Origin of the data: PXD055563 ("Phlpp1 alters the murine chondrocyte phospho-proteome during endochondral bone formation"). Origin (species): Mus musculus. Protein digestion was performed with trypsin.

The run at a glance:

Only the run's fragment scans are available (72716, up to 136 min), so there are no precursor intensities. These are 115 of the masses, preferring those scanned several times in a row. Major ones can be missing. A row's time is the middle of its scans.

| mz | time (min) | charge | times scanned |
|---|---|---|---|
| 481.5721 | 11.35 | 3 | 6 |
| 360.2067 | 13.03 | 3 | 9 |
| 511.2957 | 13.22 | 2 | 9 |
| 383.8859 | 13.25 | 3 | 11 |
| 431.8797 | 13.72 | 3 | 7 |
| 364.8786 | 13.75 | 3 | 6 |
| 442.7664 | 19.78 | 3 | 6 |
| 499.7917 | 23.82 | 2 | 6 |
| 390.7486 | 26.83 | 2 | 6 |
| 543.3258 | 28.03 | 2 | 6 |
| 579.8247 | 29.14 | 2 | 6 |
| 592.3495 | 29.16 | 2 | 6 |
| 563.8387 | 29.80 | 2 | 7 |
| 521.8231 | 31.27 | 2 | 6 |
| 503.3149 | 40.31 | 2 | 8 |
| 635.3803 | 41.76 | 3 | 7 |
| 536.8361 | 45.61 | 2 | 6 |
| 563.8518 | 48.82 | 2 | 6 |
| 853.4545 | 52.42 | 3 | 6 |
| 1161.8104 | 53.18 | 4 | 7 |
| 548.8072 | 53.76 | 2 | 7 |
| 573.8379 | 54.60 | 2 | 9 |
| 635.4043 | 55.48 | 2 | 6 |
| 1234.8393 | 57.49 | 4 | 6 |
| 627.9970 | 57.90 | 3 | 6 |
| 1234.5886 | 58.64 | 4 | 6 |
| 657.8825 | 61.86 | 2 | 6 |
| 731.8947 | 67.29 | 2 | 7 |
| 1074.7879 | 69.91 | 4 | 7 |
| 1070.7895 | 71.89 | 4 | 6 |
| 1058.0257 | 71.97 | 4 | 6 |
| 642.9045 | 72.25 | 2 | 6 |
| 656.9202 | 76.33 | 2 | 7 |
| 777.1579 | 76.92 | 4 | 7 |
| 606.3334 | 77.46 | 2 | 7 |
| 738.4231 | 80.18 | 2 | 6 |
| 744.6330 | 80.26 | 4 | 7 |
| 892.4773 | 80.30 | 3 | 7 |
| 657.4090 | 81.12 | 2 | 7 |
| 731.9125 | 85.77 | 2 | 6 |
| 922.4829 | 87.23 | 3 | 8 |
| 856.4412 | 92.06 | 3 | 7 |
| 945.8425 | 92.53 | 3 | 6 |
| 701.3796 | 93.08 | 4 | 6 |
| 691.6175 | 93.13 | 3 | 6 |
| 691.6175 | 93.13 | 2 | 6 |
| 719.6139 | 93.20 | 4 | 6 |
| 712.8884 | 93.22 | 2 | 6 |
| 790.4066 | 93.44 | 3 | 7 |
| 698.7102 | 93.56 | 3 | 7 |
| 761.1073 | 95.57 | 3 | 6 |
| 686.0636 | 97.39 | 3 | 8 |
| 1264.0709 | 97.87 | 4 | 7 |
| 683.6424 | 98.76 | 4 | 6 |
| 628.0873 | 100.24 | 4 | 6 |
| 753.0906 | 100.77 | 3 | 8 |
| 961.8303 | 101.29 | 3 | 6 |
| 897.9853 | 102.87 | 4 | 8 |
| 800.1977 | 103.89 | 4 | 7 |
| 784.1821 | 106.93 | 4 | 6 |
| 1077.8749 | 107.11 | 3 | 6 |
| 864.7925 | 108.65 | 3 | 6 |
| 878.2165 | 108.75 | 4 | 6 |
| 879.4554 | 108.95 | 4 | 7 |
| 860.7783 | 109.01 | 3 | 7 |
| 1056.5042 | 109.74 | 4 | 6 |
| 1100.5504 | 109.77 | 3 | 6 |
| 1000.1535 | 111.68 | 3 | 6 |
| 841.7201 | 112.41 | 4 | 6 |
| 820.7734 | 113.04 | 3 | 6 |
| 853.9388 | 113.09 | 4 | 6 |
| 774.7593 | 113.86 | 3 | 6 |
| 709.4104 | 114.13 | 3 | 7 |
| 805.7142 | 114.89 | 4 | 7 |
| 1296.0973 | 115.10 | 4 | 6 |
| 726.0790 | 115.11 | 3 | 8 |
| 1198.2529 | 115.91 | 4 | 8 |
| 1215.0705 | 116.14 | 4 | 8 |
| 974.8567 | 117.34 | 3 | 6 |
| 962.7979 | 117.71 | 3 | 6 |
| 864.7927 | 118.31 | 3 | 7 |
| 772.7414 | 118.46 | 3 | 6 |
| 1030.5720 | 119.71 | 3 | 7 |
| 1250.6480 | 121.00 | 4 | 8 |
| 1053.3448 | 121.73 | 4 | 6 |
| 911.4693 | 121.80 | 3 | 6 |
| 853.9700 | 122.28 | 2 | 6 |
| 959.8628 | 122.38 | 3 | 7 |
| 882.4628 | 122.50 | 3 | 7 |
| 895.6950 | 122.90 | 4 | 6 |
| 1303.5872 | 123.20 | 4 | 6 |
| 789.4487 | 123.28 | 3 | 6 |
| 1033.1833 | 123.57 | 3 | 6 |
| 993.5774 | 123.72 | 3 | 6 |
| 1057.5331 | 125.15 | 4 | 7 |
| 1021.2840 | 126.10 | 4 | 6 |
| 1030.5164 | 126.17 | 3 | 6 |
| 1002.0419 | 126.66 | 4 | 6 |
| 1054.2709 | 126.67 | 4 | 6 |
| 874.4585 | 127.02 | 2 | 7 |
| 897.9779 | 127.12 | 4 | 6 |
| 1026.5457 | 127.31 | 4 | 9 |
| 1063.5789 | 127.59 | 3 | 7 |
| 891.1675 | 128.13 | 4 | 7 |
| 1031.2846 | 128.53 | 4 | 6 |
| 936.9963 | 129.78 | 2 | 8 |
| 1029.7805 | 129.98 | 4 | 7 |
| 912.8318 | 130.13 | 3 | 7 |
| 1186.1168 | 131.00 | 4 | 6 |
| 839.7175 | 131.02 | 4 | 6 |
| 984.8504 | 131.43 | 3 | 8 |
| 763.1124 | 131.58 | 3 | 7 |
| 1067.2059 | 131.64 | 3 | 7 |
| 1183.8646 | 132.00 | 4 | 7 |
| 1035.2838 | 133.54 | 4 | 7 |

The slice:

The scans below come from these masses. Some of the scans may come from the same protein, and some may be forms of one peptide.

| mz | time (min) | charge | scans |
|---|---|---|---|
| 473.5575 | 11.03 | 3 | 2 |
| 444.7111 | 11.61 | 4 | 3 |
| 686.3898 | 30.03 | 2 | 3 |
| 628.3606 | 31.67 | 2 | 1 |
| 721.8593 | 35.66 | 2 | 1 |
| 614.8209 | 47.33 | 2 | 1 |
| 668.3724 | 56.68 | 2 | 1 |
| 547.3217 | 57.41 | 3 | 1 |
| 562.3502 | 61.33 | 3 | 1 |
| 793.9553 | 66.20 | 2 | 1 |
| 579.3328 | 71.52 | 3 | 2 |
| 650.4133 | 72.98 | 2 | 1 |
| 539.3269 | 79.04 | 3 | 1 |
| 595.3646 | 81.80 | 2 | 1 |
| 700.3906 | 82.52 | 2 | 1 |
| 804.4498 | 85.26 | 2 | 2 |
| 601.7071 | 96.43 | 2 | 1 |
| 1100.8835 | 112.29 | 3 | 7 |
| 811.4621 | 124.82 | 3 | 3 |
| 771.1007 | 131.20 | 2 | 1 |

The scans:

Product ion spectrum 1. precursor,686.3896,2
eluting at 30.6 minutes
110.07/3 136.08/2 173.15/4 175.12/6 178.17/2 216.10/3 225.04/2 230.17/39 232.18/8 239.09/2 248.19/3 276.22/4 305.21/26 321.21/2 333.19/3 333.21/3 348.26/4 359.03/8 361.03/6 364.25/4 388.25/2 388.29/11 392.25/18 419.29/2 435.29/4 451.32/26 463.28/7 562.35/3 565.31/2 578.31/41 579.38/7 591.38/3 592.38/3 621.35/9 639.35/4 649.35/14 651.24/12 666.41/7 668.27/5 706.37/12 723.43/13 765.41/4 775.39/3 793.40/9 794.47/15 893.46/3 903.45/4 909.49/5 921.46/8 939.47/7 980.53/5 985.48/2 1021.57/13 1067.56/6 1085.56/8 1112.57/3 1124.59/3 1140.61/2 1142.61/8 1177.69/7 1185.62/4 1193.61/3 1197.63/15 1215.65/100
Sequence: (tmtpro)-SADAGSQK(tmtpro) (near certain)
From: Triple functional domain protein (Trio, Q0KL02)
Peak labels: 578.31 = b3, 305.21 = cleaved tag, 451.32 = y1, 392.25 = b1, 794.47 = y5, 649.35 = b4, 723.43 = y4, 706.37 = b5, 793.40 = b6, 621.35 = a4, 921.46 = b7, 579.38 = y2, 666.41 = y3, 463.28 = b2, 909.49 = y6, 980.53 = y7, 903.45 = b7-18, 364.25 = a1, 765.41 = a6, 435.29 = a2, 775.39 = b6-18, 893.46 = a7, 562.35 = y2-17, 216.10 = AGS internal

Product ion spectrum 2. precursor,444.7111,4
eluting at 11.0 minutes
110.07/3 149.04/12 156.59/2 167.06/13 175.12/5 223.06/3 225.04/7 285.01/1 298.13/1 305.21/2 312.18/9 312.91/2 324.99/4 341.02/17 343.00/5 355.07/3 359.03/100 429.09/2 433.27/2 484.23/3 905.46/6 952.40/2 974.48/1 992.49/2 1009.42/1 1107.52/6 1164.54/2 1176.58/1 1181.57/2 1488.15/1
Sequence: (tmtpro)-AEREDSDGQGN(deam)HR (near certain)
From: Solute carrier family 12 member 4 (Slc12a4, Q9JIS8)
Peak labels: 312.18 = y2, 1107.52 = b7, 905.46 = b5, 175.12 = y1, 110.07 = imm H, 484.23 = y4, 1164.54 = b8, 992.49 = b6, 156.59 = y2^2+, 305.21 = cleaved tag, 974.48 = b6-18, 298.13 = y5-17^2+

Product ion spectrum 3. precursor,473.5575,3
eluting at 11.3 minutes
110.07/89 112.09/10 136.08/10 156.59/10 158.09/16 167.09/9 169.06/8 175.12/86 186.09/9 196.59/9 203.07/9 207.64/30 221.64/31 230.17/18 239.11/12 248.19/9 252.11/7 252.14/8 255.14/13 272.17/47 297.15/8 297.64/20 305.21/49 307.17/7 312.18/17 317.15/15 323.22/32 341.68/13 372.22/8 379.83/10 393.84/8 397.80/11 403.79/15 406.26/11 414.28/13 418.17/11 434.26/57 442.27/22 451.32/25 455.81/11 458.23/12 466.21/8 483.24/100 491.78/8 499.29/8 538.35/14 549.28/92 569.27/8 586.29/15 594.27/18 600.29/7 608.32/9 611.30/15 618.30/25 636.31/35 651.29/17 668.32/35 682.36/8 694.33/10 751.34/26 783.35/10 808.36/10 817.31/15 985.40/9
Relative to scan 2, the neutral mass is about 357.16 Da lighter. The peaks in common include that scan's y1, y2 and y2^2+.
Sequence: (tmtpro)-EDSDGQGNHR (near certain)
From: Solute carrier family 12 member 4 (Slc12a4, Q9JIS8)
Peak labels: 483.24 = y4, 549.28 = b2, 110.07 = imm H, 175.12 = y1, 434.26 = b1, 305.21 = cleaved tag, 668.32 = y6, 636.31 = b3, 751.34 = b4, 618.30 = b3-18, 297.64 = y5-17^2+, 594.27 = y5-17, 312.18 = y2, 651.29 = y6-17, 158.09 = y1-17, 611.30 = y5, 406.26 = a1, 112.09 = imm R-17, 783.35 = y7, 808.36 = b5, 156.59 = y2^2+, 608.32 = a3, 985.40 = y9, 203.07 = DS internal, 186.09 = GQ internal, 466.21 = y4-17, 252.11 = NH internal

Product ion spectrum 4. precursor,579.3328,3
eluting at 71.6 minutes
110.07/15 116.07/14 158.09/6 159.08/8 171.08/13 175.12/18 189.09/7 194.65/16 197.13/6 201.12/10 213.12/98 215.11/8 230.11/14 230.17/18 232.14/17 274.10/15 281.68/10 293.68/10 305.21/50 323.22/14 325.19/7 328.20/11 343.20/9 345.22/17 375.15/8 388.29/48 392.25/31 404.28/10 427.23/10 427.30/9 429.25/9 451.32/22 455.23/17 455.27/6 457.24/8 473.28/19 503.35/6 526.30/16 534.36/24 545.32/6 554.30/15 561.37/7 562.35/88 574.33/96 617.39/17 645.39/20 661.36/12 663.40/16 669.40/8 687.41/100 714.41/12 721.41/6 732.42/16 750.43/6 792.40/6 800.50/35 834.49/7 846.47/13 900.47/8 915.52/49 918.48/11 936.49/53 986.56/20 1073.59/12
Sequence: K(tmtpro)ETSADILTQIGR (likely); or (tmtpro)-KETSADILTQIGR (long shot)
The peaks do not settle the modification site.
From: Voltage-gated monoatomic cation channel TMEM109 (Tmem109, Q3UBX0)
Peak labels (first sequence): 687.41 = y6, 574.33 = y5, 562.35 = b2, 936.49 = b6, 305.21 = cleaved tag, 915.52 = y8, 800.50 = y7, 534.36 = a2, 645.39 = b3-18, 986.56 = y9, 473.28 = y4, 175.12 = y1, 232.14 = y2, 345.22 = y3, 732.42 = b4-18, 663.40 = b3, 274.10 = SAD internal, 230.11 = TQ internal, 171.08 = TS-18 internal, 1073.59 = y10, 918.48 = b6-18, 328.20 = y3-17, 281.68 = b2^2+, 343.20 = LTQ internal, 375.15 = TSAD internal, 159.08 = SA internal, 215.11 = y2-17, 669.40 = y6-18, 189.09 = TS internal, 325.19 = LTQ-18 internal, 545.32 = b2-17, 158.09 = y1-17, 750.43 = b4, 455.27 = y4-18

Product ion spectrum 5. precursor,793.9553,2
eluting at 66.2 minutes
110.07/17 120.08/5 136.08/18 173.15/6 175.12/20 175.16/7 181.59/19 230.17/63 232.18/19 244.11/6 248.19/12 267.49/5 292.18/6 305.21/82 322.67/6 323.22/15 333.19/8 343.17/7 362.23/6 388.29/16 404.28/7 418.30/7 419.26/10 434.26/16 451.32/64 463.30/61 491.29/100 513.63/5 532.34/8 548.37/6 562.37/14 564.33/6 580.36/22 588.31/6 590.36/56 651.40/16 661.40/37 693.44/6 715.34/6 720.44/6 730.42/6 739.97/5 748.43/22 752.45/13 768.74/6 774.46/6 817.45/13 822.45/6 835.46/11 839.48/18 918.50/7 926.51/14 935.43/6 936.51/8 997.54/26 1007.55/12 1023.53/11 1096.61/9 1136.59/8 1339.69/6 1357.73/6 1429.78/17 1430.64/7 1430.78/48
Sequence: (tmtpro)-WVASSTAEK(tmtpro) (near certain)
From: Exocyst complex component 1 (Exoc1, Q8R3S6)
Peak labels: 491.29 = b1, 305.21 = cleaved tag, 451.32 = y1, 463.30 = a1, 590.36 = b2, 661.40 = b3, 997.54 = y7, 580.36 = y2, 748.43 = b4, 839.48 = y5, 651.40 = y3, 562.37 = a2, 926.51 = y6, 752.45 = y4, 817.45 = b5-18, 1007.55 = b7, 835.46 = b5, 1096.61 = y8, 936.51 = b6, 1136.59 = b8, 918.50 = b6-18, 720.44 = a4, 730.42 = b4-18, 822.45 = y5-17

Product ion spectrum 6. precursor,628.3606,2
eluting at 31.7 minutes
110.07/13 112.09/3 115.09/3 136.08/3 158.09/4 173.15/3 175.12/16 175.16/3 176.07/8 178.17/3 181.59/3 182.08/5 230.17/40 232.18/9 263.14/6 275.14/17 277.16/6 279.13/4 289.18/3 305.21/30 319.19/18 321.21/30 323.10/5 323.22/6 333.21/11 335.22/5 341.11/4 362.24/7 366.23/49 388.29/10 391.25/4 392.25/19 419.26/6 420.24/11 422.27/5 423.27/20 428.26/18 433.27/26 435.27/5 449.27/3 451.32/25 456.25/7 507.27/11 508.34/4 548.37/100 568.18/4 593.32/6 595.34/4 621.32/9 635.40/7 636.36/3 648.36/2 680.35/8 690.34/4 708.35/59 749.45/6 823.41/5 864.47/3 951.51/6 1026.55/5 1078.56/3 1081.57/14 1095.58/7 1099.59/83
Sequence: (tmtpro)-GSSGDPK(tmtpro) (very likely)
From: Serine/threonine-protein kinase MARK1 (Mark1, Q8VHJ5)
Peak labels: 548.37 = y2, 708.35 = b5, 305.21 = cleaved tag, 451.32 = y1, 680.35 = a5, 362.24 = b1, 593.32 = b4, 690.34 = b5-18, 449.27 = b2

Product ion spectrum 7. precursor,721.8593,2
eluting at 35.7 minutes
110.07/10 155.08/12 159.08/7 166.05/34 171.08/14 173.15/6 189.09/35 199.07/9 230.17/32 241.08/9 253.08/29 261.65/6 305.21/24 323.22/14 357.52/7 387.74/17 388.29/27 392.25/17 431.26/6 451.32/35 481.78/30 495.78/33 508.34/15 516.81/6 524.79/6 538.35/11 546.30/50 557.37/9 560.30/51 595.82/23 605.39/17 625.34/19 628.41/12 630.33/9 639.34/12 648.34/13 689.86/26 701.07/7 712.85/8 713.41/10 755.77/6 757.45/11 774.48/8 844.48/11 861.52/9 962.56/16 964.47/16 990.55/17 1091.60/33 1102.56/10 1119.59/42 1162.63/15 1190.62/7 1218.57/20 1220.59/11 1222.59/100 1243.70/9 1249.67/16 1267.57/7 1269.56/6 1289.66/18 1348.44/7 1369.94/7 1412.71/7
Sequence: (tmtpro)-RLAESEEASM(ox) (near certain)
From: 26S proteasome non-ATPase regulatory subunit 10 (Psmd10, Q9Z2X2)
Peak labels: 560.30 = b7^2+, 1119.59 = b7, 189.09 = y2-64, 166.05 = y1, 1091.60 = a7, 495.78 = b6^2+, 253.08 = y2, 689.86 = prec-64^2+, 305.21 = cleaved tag, 595.82 = b8^2+, 990.55 = b6, 962.56 = a6, 1162.63 = a8, 628.41 = b3-17, 639.34 = b9^2+, 757.45 = b4-17, 844.48 = b5-17, 1102.56 = b7-17, 630.33 = b9-18^2+, 557.37 = b2-17, 861.52 = b5, 774.48 = b4, 712.85 = prec-18^2+, 1190.62 = b8, 431.26 = b5^2+

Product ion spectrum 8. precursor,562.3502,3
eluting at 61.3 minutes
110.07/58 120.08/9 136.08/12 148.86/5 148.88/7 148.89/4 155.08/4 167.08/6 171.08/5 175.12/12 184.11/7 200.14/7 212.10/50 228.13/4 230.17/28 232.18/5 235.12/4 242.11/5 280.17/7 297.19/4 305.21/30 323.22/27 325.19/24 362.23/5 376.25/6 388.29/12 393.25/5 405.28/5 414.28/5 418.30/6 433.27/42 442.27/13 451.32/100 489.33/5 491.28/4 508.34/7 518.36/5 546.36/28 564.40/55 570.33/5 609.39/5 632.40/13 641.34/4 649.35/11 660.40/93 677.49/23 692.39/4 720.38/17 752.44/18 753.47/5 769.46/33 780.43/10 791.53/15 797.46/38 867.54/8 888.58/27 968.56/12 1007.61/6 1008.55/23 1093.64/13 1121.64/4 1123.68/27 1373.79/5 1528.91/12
Sequence: (tmtpro)-QLNHPNIIK(tmtpro) (near certain)
From: Serine/threonine-protein kinase Nek6 (Nek6, Q9ES70)
Peak labels: 451.32 = y1, 660.40 = b3, 110.07 = imm H, 564.40 = y2, 212.10 = PN internal, 433.27 = b1, 797.46 = b4, 769.46 = a4, 305.21 = cleaved tag, 546.36 = b2, 888.58 = y5, 325.19 = PNI internal, 1008.55 = b6, 677.49 = y3, 791.53 = y4, 632.40 = a3, 1093.64 = a7, 780.43 = b4-17, 184.11 = PN-28 internal, 200.14 = LN-28 internal, 405.28 = a1, 518.36 = a2, 228.13 = LN internal, 1121.64 = b7, 235.12 = HP internal

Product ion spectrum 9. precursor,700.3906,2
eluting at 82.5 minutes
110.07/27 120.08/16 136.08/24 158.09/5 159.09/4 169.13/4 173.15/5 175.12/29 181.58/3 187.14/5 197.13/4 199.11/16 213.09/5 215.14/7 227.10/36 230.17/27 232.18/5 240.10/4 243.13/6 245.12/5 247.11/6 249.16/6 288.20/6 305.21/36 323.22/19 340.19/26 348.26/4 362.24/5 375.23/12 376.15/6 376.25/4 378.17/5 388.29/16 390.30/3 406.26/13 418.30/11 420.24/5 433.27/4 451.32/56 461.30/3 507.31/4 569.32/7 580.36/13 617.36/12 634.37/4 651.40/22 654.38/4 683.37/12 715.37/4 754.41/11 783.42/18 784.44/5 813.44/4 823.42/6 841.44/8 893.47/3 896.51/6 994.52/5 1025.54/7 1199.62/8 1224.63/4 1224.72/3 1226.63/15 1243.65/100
Sequence: (tmtpro)-TTFEIEISR (near certain)
From: Protein virilizer homolog (Virma, A2AIV2)
Peak labels: 305.21 = cleaved tag, 175.12 = y1, 783.42 = b4, 120.08 = imm F, 406.26 = b1, 617.36 = y5, 375.23 = y3, 1025.54 = b6, 896.51 = b5, 158.09 = y1-17, 245.12 = y2-17, 994.52 = y8, 507.31 = b2, 654.38 = b3, 893.47 = y7

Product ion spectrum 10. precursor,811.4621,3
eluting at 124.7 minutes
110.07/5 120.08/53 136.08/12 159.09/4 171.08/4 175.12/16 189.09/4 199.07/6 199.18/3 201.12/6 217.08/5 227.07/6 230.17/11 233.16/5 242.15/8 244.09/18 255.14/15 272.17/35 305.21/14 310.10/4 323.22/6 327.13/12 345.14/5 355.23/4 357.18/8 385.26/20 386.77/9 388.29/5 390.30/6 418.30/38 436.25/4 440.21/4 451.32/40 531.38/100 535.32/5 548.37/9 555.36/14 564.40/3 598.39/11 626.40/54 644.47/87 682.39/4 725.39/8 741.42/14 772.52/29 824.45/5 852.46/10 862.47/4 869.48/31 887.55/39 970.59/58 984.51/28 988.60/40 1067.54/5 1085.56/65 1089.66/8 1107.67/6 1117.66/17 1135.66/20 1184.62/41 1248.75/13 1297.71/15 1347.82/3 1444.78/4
Sequence: (tmtpro)-LLLQDTFLVTDQDAGLLPR (near certain)
From: Triple functional domain protein (Trio, Q0KL02)
Peak labels: 531.38 = b2, 644.47 = b3, 1085.56 = y10, 970.59 = b6-18, 626.40 = y6, 120.08 = imm F, 1184.62 = y11, 988.60 = b6, 887.55 = b5, 418.30 = b1, 272.17 = y2, 869.48 = y8, 772.52 = b4, 984.51 = y9, 385.26 = y3, 1135.66 = b7, 244.09 = QD internal, 1117.66 = b7-18, 175.12 = y1, 255.14 = y2-17, 1297.71 = y12, 741.42 = y7, 305.21 = cleaved tag, 555.36 = y5, 1248.75 = b8, 327.13 = QDT-18 internal, 852.46 = y8-17, 242.15 = LQ internal, 357.18 = LQD internal, 390.30 = a1, 1107.67 = a7, 199.07 = DT-18 internal, 201.12 = VT internal, 345.14 = QDT internal, 1067.54 = y10-18, 217.08 = DT internal, 1444.78 = y13, 189.09 = DT-28 internal, 355.23 = LLQ internal, 1347.82 = b9

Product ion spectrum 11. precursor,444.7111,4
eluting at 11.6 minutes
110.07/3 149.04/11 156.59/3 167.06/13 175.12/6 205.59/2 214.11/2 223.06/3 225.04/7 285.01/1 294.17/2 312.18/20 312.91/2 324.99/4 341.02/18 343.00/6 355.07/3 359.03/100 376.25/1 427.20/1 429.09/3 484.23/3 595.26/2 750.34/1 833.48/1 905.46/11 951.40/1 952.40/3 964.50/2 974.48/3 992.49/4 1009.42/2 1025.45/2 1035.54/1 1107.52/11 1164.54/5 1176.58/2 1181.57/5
The same precursor as scan 2. Shared peaks include that scan's b5, b6, b7, b8, y1, y2, y2^2+ and y4.
Sequence: (tmtpro)-AEREDSDGQGN(deam)HR (near certain)
From: Solute carrier family 12 member 4 (Slc12a4, Q9JIS8)
Peak labels: 312.18 = y2, 1107.52 = b7, 905.46 = b5, 175.12 = y1, 1164.54 = b8, 992.49 = b6, 974.48 = b6-18, 484.23 = y4, 110.07 = imm H, 156.59 = y2^2+, 595.26 = y5-17, 294.17 = y2-18, 964.50 = a6, 205.59 = y3-17^2+, 214.11 = y3^2+, 427.20 = y3, 376.25 = b1

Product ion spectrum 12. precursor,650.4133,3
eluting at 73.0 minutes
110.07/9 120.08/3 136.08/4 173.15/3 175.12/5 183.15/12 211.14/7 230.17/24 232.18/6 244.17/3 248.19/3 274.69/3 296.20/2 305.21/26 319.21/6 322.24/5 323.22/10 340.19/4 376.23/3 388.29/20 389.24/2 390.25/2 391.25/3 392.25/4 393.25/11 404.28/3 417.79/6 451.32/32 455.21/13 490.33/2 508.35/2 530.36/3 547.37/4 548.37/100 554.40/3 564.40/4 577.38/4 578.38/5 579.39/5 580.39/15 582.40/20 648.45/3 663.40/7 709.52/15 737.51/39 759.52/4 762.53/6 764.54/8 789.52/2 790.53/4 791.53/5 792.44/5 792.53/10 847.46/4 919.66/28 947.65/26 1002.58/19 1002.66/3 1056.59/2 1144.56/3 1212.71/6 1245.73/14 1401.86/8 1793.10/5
Sequence: (tmtpro)-K(tmtpro)PIPLEDPK(tmtpro) (near certain)
From: Nucleolar complex protein 3 homolog (Noc3l, Q8VI84)
Peak labels: 548.37 = y2, 737.51 = b1, 451.32 = y1, 919.66 = a3, 305.21 = cleaved tag, 947.65 = b3, 1002.58 = y6, 709.52 = a1, 455.21 = PLED internal, 183.15 = PI-28 internal, 1401.86 = b7, 663.40 = y3, 211.14 = PI internal, 1212.71 = y8, 417.79 = b2^2+, 792.44 = y4, 340.19 = PLE internal, 274.69 = y2^2+, 530.36 = y2-18

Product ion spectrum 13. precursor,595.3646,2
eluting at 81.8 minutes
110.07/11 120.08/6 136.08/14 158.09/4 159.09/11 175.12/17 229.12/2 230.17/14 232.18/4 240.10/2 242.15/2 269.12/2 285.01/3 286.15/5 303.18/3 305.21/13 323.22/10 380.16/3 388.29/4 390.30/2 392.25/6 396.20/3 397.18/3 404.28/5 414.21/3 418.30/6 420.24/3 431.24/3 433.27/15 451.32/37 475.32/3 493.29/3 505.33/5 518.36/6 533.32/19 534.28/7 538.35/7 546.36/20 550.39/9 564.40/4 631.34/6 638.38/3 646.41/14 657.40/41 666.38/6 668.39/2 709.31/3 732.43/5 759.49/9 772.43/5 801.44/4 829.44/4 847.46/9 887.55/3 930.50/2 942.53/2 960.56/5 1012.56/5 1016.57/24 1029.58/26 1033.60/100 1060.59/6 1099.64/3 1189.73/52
Sequence: (tmtpro)-LDLLQQR (near certain)
From: E3 ubiquitin-protein ligase CBL (Cbl, P22682) (or a close relative)
Peak labels: 1189.73 = prec, 657.40 = y5, 533.32 = b2, 175.12 = y1, 646.41 = b3, 305.21 = cleaved tag, 759.49 = b4, 418.30 = b1, 772.43 = y6, 505.33 = a2, 286.15 = y2-17, 158.09 = y1-17, 414.21 = y3-17, 303.18 = y2, 887.55 = b5, 431.24 = y3, 390.30 = a1

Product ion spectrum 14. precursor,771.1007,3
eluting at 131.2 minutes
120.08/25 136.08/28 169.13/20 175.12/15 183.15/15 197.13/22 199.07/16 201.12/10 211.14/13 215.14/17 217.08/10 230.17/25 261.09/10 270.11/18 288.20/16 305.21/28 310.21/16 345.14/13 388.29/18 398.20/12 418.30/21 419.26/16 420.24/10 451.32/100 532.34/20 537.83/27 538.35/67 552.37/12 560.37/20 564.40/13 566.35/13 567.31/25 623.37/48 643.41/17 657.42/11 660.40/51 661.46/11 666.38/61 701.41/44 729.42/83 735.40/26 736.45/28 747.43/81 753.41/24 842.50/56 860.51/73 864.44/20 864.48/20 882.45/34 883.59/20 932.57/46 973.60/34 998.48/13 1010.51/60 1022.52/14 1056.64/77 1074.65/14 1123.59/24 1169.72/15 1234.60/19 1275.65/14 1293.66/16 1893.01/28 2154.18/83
Sequence: (tmtpro)-NLQSLITLMEYYSK(tmtpro) (near certain)
From: Protein virilizer homolog (Virma, A2AIV2)
Peak labels: 451.32 = y1, 729.42 = b4-18, 747.43 = b4, 1056.64 = b7-18, 860.51 = b5, 538.35 = y2, 842.50 = b5-18, 660.40 = b3, 701.41 = y3, 973.60 = b6, 305.21 = cleaved tag, 136.08 = imm Y, 197.13 = IT-18 internal, 864.48 = y4, 532.34 = b2, 215.14 = IT internal, 419.26 = b1, 1169.72 = b8-18, 1074.65 = b7, 261.09 = ME internal, 201.12 = SL internal

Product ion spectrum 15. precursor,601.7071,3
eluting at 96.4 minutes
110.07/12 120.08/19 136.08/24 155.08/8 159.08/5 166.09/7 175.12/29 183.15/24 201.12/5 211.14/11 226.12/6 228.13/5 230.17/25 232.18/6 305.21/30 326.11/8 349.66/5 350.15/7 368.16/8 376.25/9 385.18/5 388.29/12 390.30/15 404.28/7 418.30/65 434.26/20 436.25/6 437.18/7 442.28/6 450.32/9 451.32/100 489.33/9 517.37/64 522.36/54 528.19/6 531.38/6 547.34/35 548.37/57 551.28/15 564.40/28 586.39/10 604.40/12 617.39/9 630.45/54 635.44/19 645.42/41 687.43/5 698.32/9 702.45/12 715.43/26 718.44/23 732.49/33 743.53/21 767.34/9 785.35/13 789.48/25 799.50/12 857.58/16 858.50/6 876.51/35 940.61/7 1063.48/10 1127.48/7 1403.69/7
Sequence: (tmtpro)-LVLLNM(ox)PGPPK(tmtpro) (near certain)
From: Solute carrier family 12 member 4 (Slc12a4, Q9JIS8) (or a close relative)
Peak labels: 451.32 = y1, 418.30 = b1, 517.37 = b2, 548.37 = y2, 630.45 = b3, 645.42 = y3, 305.21 = cleaved tag, 743.53 = b4, 857.58 = b5, 390.30 = a1, 702.45 = y4, 799.50 = y5, 940.61 = b6-64

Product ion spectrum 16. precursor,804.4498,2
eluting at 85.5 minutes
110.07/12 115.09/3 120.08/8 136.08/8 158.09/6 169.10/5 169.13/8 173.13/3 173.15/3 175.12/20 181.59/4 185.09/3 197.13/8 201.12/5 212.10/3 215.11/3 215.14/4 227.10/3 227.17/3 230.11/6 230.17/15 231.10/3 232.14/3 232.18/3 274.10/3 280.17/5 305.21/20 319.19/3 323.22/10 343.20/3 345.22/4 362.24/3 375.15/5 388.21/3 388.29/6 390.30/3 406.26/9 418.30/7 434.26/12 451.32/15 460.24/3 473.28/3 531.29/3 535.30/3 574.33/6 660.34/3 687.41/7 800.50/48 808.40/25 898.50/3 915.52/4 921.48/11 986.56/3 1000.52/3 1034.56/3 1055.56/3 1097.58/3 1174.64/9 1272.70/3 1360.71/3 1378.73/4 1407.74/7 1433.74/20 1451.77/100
Sequence: (tmtpro)-ETSADILTQIGR (near certain)
From: Voltage-gated monoatomic cation channel TMEM109 (Tmem109, Q3UBX0)
Peak labels: 800.50 = y7, 808.40 = b5, 175.12 = y1, 305.21 = cleaved tag, 434.26 = b1, 921.48 = b6, 1174.64 = y11, 406.26 = a1, 687.41 = y6, 158.09 = y1-17, 574.33 = y5, 375.15 = TSAD internal, 915.52 = y8, 345.22 = y3, 274.10 = SAD internal, 1034.56 = b7, 232.14 = y2, 473.28 = y4, 535.30 = b2, 986.56 = y9, 343.20 = LTQ internal, 215.11 = y2-17, 898.50 = y8-17

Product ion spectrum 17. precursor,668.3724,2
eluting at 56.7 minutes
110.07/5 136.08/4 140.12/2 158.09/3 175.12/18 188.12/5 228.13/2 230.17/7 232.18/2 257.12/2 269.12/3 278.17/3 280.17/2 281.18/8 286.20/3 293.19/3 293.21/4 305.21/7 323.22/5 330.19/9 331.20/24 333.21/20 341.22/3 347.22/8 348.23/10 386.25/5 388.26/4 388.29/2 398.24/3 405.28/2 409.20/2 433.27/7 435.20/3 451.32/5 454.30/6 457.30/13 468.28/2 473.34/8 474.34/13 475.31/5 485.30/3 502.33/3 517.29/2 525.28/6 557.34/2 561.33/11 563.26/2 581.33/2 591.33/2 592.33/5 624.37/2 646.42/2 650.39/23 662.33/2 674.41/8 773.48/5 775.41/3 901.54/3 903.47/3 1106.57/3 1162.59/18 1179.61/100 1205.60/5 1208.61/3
Sequence: (tmtpro)-QQLVQMER (near certain)
From: Protein bicaudal D homolog 2 (Bicd2, Q921C5)
Peak labels: 175.12 = y1, 561.33 = b2, 674.41 = b3, 305.21 = cleaved tag, 433.27 = b1, 773.48 = b4, 158.09 = y1-17, 903.47 = y7, 435.20 = y3, 901.54 = b5, 775.41 = y6, 563.26 = y4, 662.33 = y5, 646.42 = a3, 405.28 = a1

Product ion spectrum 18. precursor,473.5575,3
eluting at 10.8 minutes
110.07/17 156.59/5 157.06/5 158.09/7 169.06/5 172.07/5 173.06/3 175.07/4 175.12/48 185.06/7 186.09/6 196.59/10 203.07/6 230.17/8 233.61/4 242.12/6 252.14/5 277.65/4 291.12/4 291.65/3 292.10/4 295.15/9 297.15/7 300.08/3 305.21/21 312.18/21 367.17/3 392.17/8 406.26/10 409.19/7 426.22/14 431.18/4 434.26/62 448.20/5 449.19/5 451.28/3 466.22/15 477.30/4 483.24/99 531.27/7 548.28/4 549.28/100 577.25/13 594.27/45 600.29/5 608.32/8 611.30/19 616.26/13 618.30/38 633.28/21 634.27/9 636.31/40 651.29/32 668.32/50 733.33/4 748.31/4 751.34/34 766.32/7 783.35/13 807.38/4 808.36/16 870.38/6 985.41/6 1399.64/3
Same precursor as scan 3. The peaks in common include that scan's y1, y2, y2^2+, y4, y5, y6, y7 and y9.
Sequence: (tmtpro)-EDSDGQGNHR (near certain)
From: Solute carrier family 12 member 4 (Slc12a4, Q9JIS8)
Peak labels: 549.28 = b2, 483.24 = y4, 434.26 = b1, 668.32 = y6, 175.12 = y1, 594.27 = y5-17, 636.31 = b3, 618.30 = b3-18, 751.34 = b4, 651.29 = y6-17, 312.18 = y2, 305.21 = cleaved tag, 611.30 = y5, 110.07 = imm H, 808.36 = b5, 466.22 = y4-17, 426.22 = y3, 783.35 = y7, 406.26 = a1, 295.15 = y2-17, 608.32 = a3, 531.27 = b2-18, 766.32 = y7-17, 185.06 = DS-18 internal, 409.19 = y3-17, 158.09 = y1-17, 203.07 = DS internal, 985.41 = y9, 242.12 = y4^2+, 186.09 = GQ internal, 870.38 = y8, 172.07 = GN internal, 156.59 = y2^2+, 733.33 = b4-18, 233.61 = y4-17^2+, 175.07 = DS-28 internal, 173.06 = DG internal

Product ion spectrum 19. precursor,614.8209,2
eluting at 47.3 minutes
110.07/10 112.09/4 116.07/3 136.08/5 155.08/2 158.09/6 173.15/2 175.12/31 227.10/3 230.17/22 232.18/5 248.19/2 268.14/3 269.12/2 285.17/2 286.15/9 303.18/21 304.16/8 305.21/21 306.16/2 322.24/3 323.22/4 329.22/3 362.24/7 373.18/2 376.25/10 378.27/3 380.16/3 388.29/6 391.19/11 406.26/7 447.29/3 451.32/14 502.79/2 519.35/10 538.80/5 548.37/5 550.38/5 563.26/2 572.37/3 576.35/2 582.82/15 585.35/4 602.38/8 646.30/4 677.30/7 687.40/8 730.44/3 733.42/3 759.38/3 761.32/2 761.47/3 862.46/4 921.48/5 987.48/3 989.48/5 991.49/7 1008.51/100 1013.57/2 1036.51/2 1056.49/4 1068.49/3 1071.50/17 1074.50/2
Sequence: (tmtpro)-TLM(ox)MEQR (very likely)
From: Solute carrier family 12 member 4 (Slc12a4, Q9JIS8) (or a close relative)
Peak labels: 175.12 = y1, 303.18 = y2, 305.21 = cleaved tag, 582.82 = prec-64^2+, 519.35 = b2, 286.15 = y2-17, 602.38 = b3-64, 406.26 = b1, 158.09 = y1-17, 112.09 = imm R-17, 862.46 = b5-64, 646.30 = y5-64, 378.27 = a1, 733.42 = b4-64, 759.38 = y6-64, 1036.51 = b6-18, 563.26 = y4, 285.17 = y2-18

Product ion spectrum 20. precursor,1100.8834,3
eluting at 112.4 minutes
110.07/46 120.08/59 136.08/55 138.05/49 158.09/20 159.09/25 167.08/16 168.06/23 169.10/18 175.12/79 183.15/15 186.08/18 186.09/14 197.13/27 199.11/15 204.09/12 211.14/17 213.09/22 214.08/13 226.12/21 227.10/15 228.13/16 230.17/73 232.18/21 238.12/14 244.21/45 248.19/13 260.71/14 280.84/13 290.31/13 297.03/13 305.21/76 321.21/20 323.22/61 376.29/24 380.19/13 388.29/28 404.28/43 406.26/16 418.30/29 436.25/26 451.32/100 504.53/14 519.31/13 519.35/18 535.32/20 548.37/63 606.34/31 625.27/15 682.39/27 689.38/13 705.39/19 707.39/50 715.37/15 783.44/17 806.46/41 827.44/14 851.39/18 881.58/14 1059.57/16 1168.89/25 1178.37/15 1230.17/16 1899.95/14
Sequence: no confident match

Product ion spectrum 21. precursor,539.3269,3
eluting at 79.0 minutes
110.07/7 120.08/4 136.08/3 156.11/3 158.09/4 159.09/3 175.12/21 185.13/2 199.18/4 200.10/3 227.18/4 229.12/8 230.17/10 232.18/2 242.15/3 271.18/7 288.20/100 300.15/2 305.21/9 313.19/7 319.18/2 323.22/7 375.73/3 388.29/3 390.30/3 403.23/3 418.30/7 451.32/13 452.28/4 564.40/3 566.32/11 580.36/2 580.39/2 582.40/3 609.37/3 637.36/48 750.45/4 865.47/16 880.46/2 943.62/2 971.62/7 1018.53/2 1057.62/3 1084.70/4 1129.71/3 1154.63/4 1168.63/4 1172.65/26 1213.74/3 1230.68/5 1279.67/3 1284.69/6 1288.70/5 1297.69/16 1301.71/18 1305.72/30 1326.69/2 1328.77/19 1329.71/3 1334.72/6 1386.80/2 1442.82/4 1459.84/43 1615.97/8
Sequence: (tmtpro)-K(tmtpro)SFLEDIR (likely); or (tmtpro)-IFSK(tmtpro)EDLR (long shot)
More than one peptide fits the precursor and some of the fragments.
From: 6-phosphogluconate dehydrogenase, decarboxylating (Pgd, Q9DCD0), if the peptide is right
Peak labels (first sequence): 288.20 = y2, 175.12 = y1, 1328.77 = b6, 305.21 = cleaved tag, 1615.97 = prec, 271.18 = y2-17, 971.62 = b3, 120.08 = imm F, 158.09 = y1-17, 1084.70 = b4, 403.23 = y3, 1213.74 = b5, 943.62 = a3

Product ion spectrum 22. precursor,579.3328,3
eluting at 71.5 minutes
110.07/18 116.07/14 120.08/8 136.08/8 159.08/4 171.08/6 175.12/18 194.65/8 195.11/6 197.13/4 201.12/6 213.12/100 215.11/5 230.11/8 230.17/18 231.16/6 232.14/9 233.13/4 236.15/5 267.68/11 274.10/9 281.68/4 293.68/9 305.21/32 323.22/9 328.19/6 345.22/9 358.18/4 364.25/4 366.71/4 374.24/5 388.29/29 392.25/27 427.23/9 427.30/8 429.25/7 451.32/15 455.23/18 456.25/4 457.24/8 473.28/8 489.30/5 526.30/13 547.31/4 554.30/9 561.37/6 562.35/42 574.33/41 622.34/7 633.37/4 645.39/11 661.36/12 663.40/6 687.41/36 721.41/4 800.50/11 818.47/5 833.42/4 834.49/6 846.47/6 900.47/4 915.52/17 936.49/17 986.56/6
Compared with scan 16, this peptide measures about 128.09 Da heavier. The peaks in common include that scan's y2, y3, y4, y5, y6, y7, y8 and y9. Moved by the same mass: scan 16's b1 to 562.35 (b2 here), b2 to 663.40 (b3 here), b5 to 936.49 (b6 here).
Sequence: K(tmtpro)ETSADILTQIGR (very likely)
From: Voltage-gated monoatomic cation channel TMEM109 (Tmem109, Q3UBX0)
Peak labels: 562.35 = b2, 574.33 = y5, 687.41 = y6, 305.21 = cleaved tag, 175.12 = y1, 936.49 = b6, 915.52 = y8, 800.50 = y7, 645.39 = b3-18, 274.10 = SAD internal, 232.14 = y2, 345.22 = y3, 473.28 = y4, 328.19 = y3-17, 663.40 = b3, 986.56 = y9, 215.11 = y2-17, 366.71 = b4-18^2+, 456.25 = y4-17, 281.68 = b2^2+

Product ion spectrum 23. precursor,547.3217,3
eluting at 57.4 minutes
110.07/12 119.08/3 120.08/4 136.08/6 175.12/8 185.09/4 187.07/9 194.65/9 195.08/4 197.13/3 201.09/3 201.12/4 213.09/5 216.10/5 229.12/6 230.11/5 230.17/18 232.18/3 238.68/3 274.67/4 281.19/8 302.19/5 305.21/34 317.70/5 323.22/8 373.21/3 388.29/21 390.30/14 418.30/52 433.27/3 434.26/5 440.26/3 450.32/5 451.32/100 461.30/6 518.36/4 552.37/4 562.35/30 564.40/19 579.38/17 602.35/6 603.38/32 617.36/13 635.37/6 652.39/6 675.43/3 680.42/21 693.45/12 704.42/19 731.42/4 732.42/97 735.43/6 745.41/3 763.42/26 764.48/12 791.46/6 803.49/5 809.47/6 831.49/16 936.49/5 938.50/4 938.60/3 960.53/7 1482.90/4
Sequence: (tmtpro)-IQGEVETQK(tmtpro) (near certain)
From: Nuclear envelope integral membrane protein 1 (Nemp1, Q6ZQE4)
Peak labels: 451.32 = y1, 732.42 = b4, 418.30 = b1, 305.21 = cleaved tag, 603.38 = b3, 562.35 = y2-17, 680.42 = y3, 704.42 = a4, 579.38 = y2, 831.49 = b5, 390.30 = a1, 187.07 = GE internal, 960.53 = b6, 791.46 = y4-18, 809.47 = y4, 229.12 = EV internal, 803.49 = a5, 230.11 = TQ internal, 201.12 = EV-28 internal, 518.36 = a2

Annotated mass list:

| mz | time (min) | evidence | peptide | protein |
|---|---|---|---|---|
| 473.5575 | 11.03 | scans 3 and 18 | (tmtpro)-EDSDGQGNHR | Slc12a4 |
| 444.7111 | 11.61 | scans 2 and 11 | (tmtpro)-AEREDSDGQGN(deam)HR | Slc12a4 |
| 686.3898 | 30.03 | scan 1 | (tmtpro)-SADAGSQK(tmtpro) | Trio |
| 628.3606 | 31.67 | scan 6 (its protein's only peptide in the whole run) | (tmtpro)-GSSGDPK(tmtpro) | Mark1 (rests on one peptide) |
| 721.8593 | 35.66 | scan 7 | (tmtpro)-RLAESEEASM(ox) | Psmd10 |
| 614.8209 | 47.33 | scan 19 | (tmtpro)-TLM(ox)MEQR | Slc12a4 (or a close relative) |
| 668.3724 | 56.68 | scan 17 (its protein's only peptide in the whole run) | (tmtpro)-QQLVQMER | Bicd2 (rests on one peptide) |
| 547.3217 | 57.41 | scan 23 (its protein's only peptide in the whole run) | (tmtpro)-IQGEVETQK(tmtpro) | Nemp1 (rests on one peptide) |
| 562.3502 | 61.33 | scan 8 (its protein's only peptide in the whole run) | (tmtpro)-QLNHPNIIK(tmtpro) | Nek6 (rests on one peptide) |
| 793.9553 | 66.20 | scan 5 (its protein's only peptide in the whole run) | (tmtpro)-WVASSTAEK(tmtpro) | Exoc1 (rests on one peptide) |
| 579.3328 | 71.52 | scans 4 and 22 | K(tmtpro)ETSADILTQIGR | Tmem109 |
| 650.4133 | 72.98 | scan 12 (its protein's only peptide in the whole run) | (tmtpro)-K(tmtpro)PIPLEDPK(tmtpro) | Noc3l (rests on one peptide) |
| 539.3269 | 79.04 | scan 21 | (tmtpro)-K(tmtpro)SFLEDIR (uncertain) | Pgd, if the peptide is right |
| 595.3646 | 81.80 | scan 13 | (tmtpro)-LDLLQQR | Cbl (or a close relative) |
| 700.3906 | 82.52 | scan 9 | (tmtpro)-TTFEIEISR | Virma |
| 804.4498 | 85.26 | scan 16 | (tmtpro)-ETSADILTQIGR | Tmem109 |
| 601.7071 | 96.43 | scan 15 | (tmtpro)-LVLLNM(ox)PGPPK(tmtpro) | Slc12a4 (or a close relative) |
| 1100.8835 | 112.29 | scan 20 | unknown | - |
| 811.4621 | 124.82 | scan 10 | (tmtpro)-LLLQDTFLVTDQDAGLLPR | Trio |
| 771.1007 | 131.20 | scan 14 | (tmtpro)-NLQSLITLMEYYSK(tmtpro) | Virma |

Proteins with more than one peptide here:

- Scans 1 and 10: 2 peptides of Triple functional domain protein (Trio, Q0KL02). These scans cover residues 1809-1816 and 2164-2182 of its 3102 residues.
- Scans 2, 3, 11, 15, 18 and 19: 4 peptides of Solute carrier family 12 member 4 (Slc12a4, Q9JIS8). These scans cover residues 32-44, 926-932 and 1038-1048 of its 1085 residues. 2 of the peptides could also come from a close relative.
- Scans 4, 16 and 22: 2 peptides of Voltage-gated monoatomic cation channel TMEM109 (Tmem109, Q3UBX0). These scans cover residues 47-59 of its 243 residues.
- Scans 9 and 14: 2 peptides of Protein virilizer homolog (Virma, A2AIV2). These scans cover residues 357-365 and 820-833 of its 1811 residues.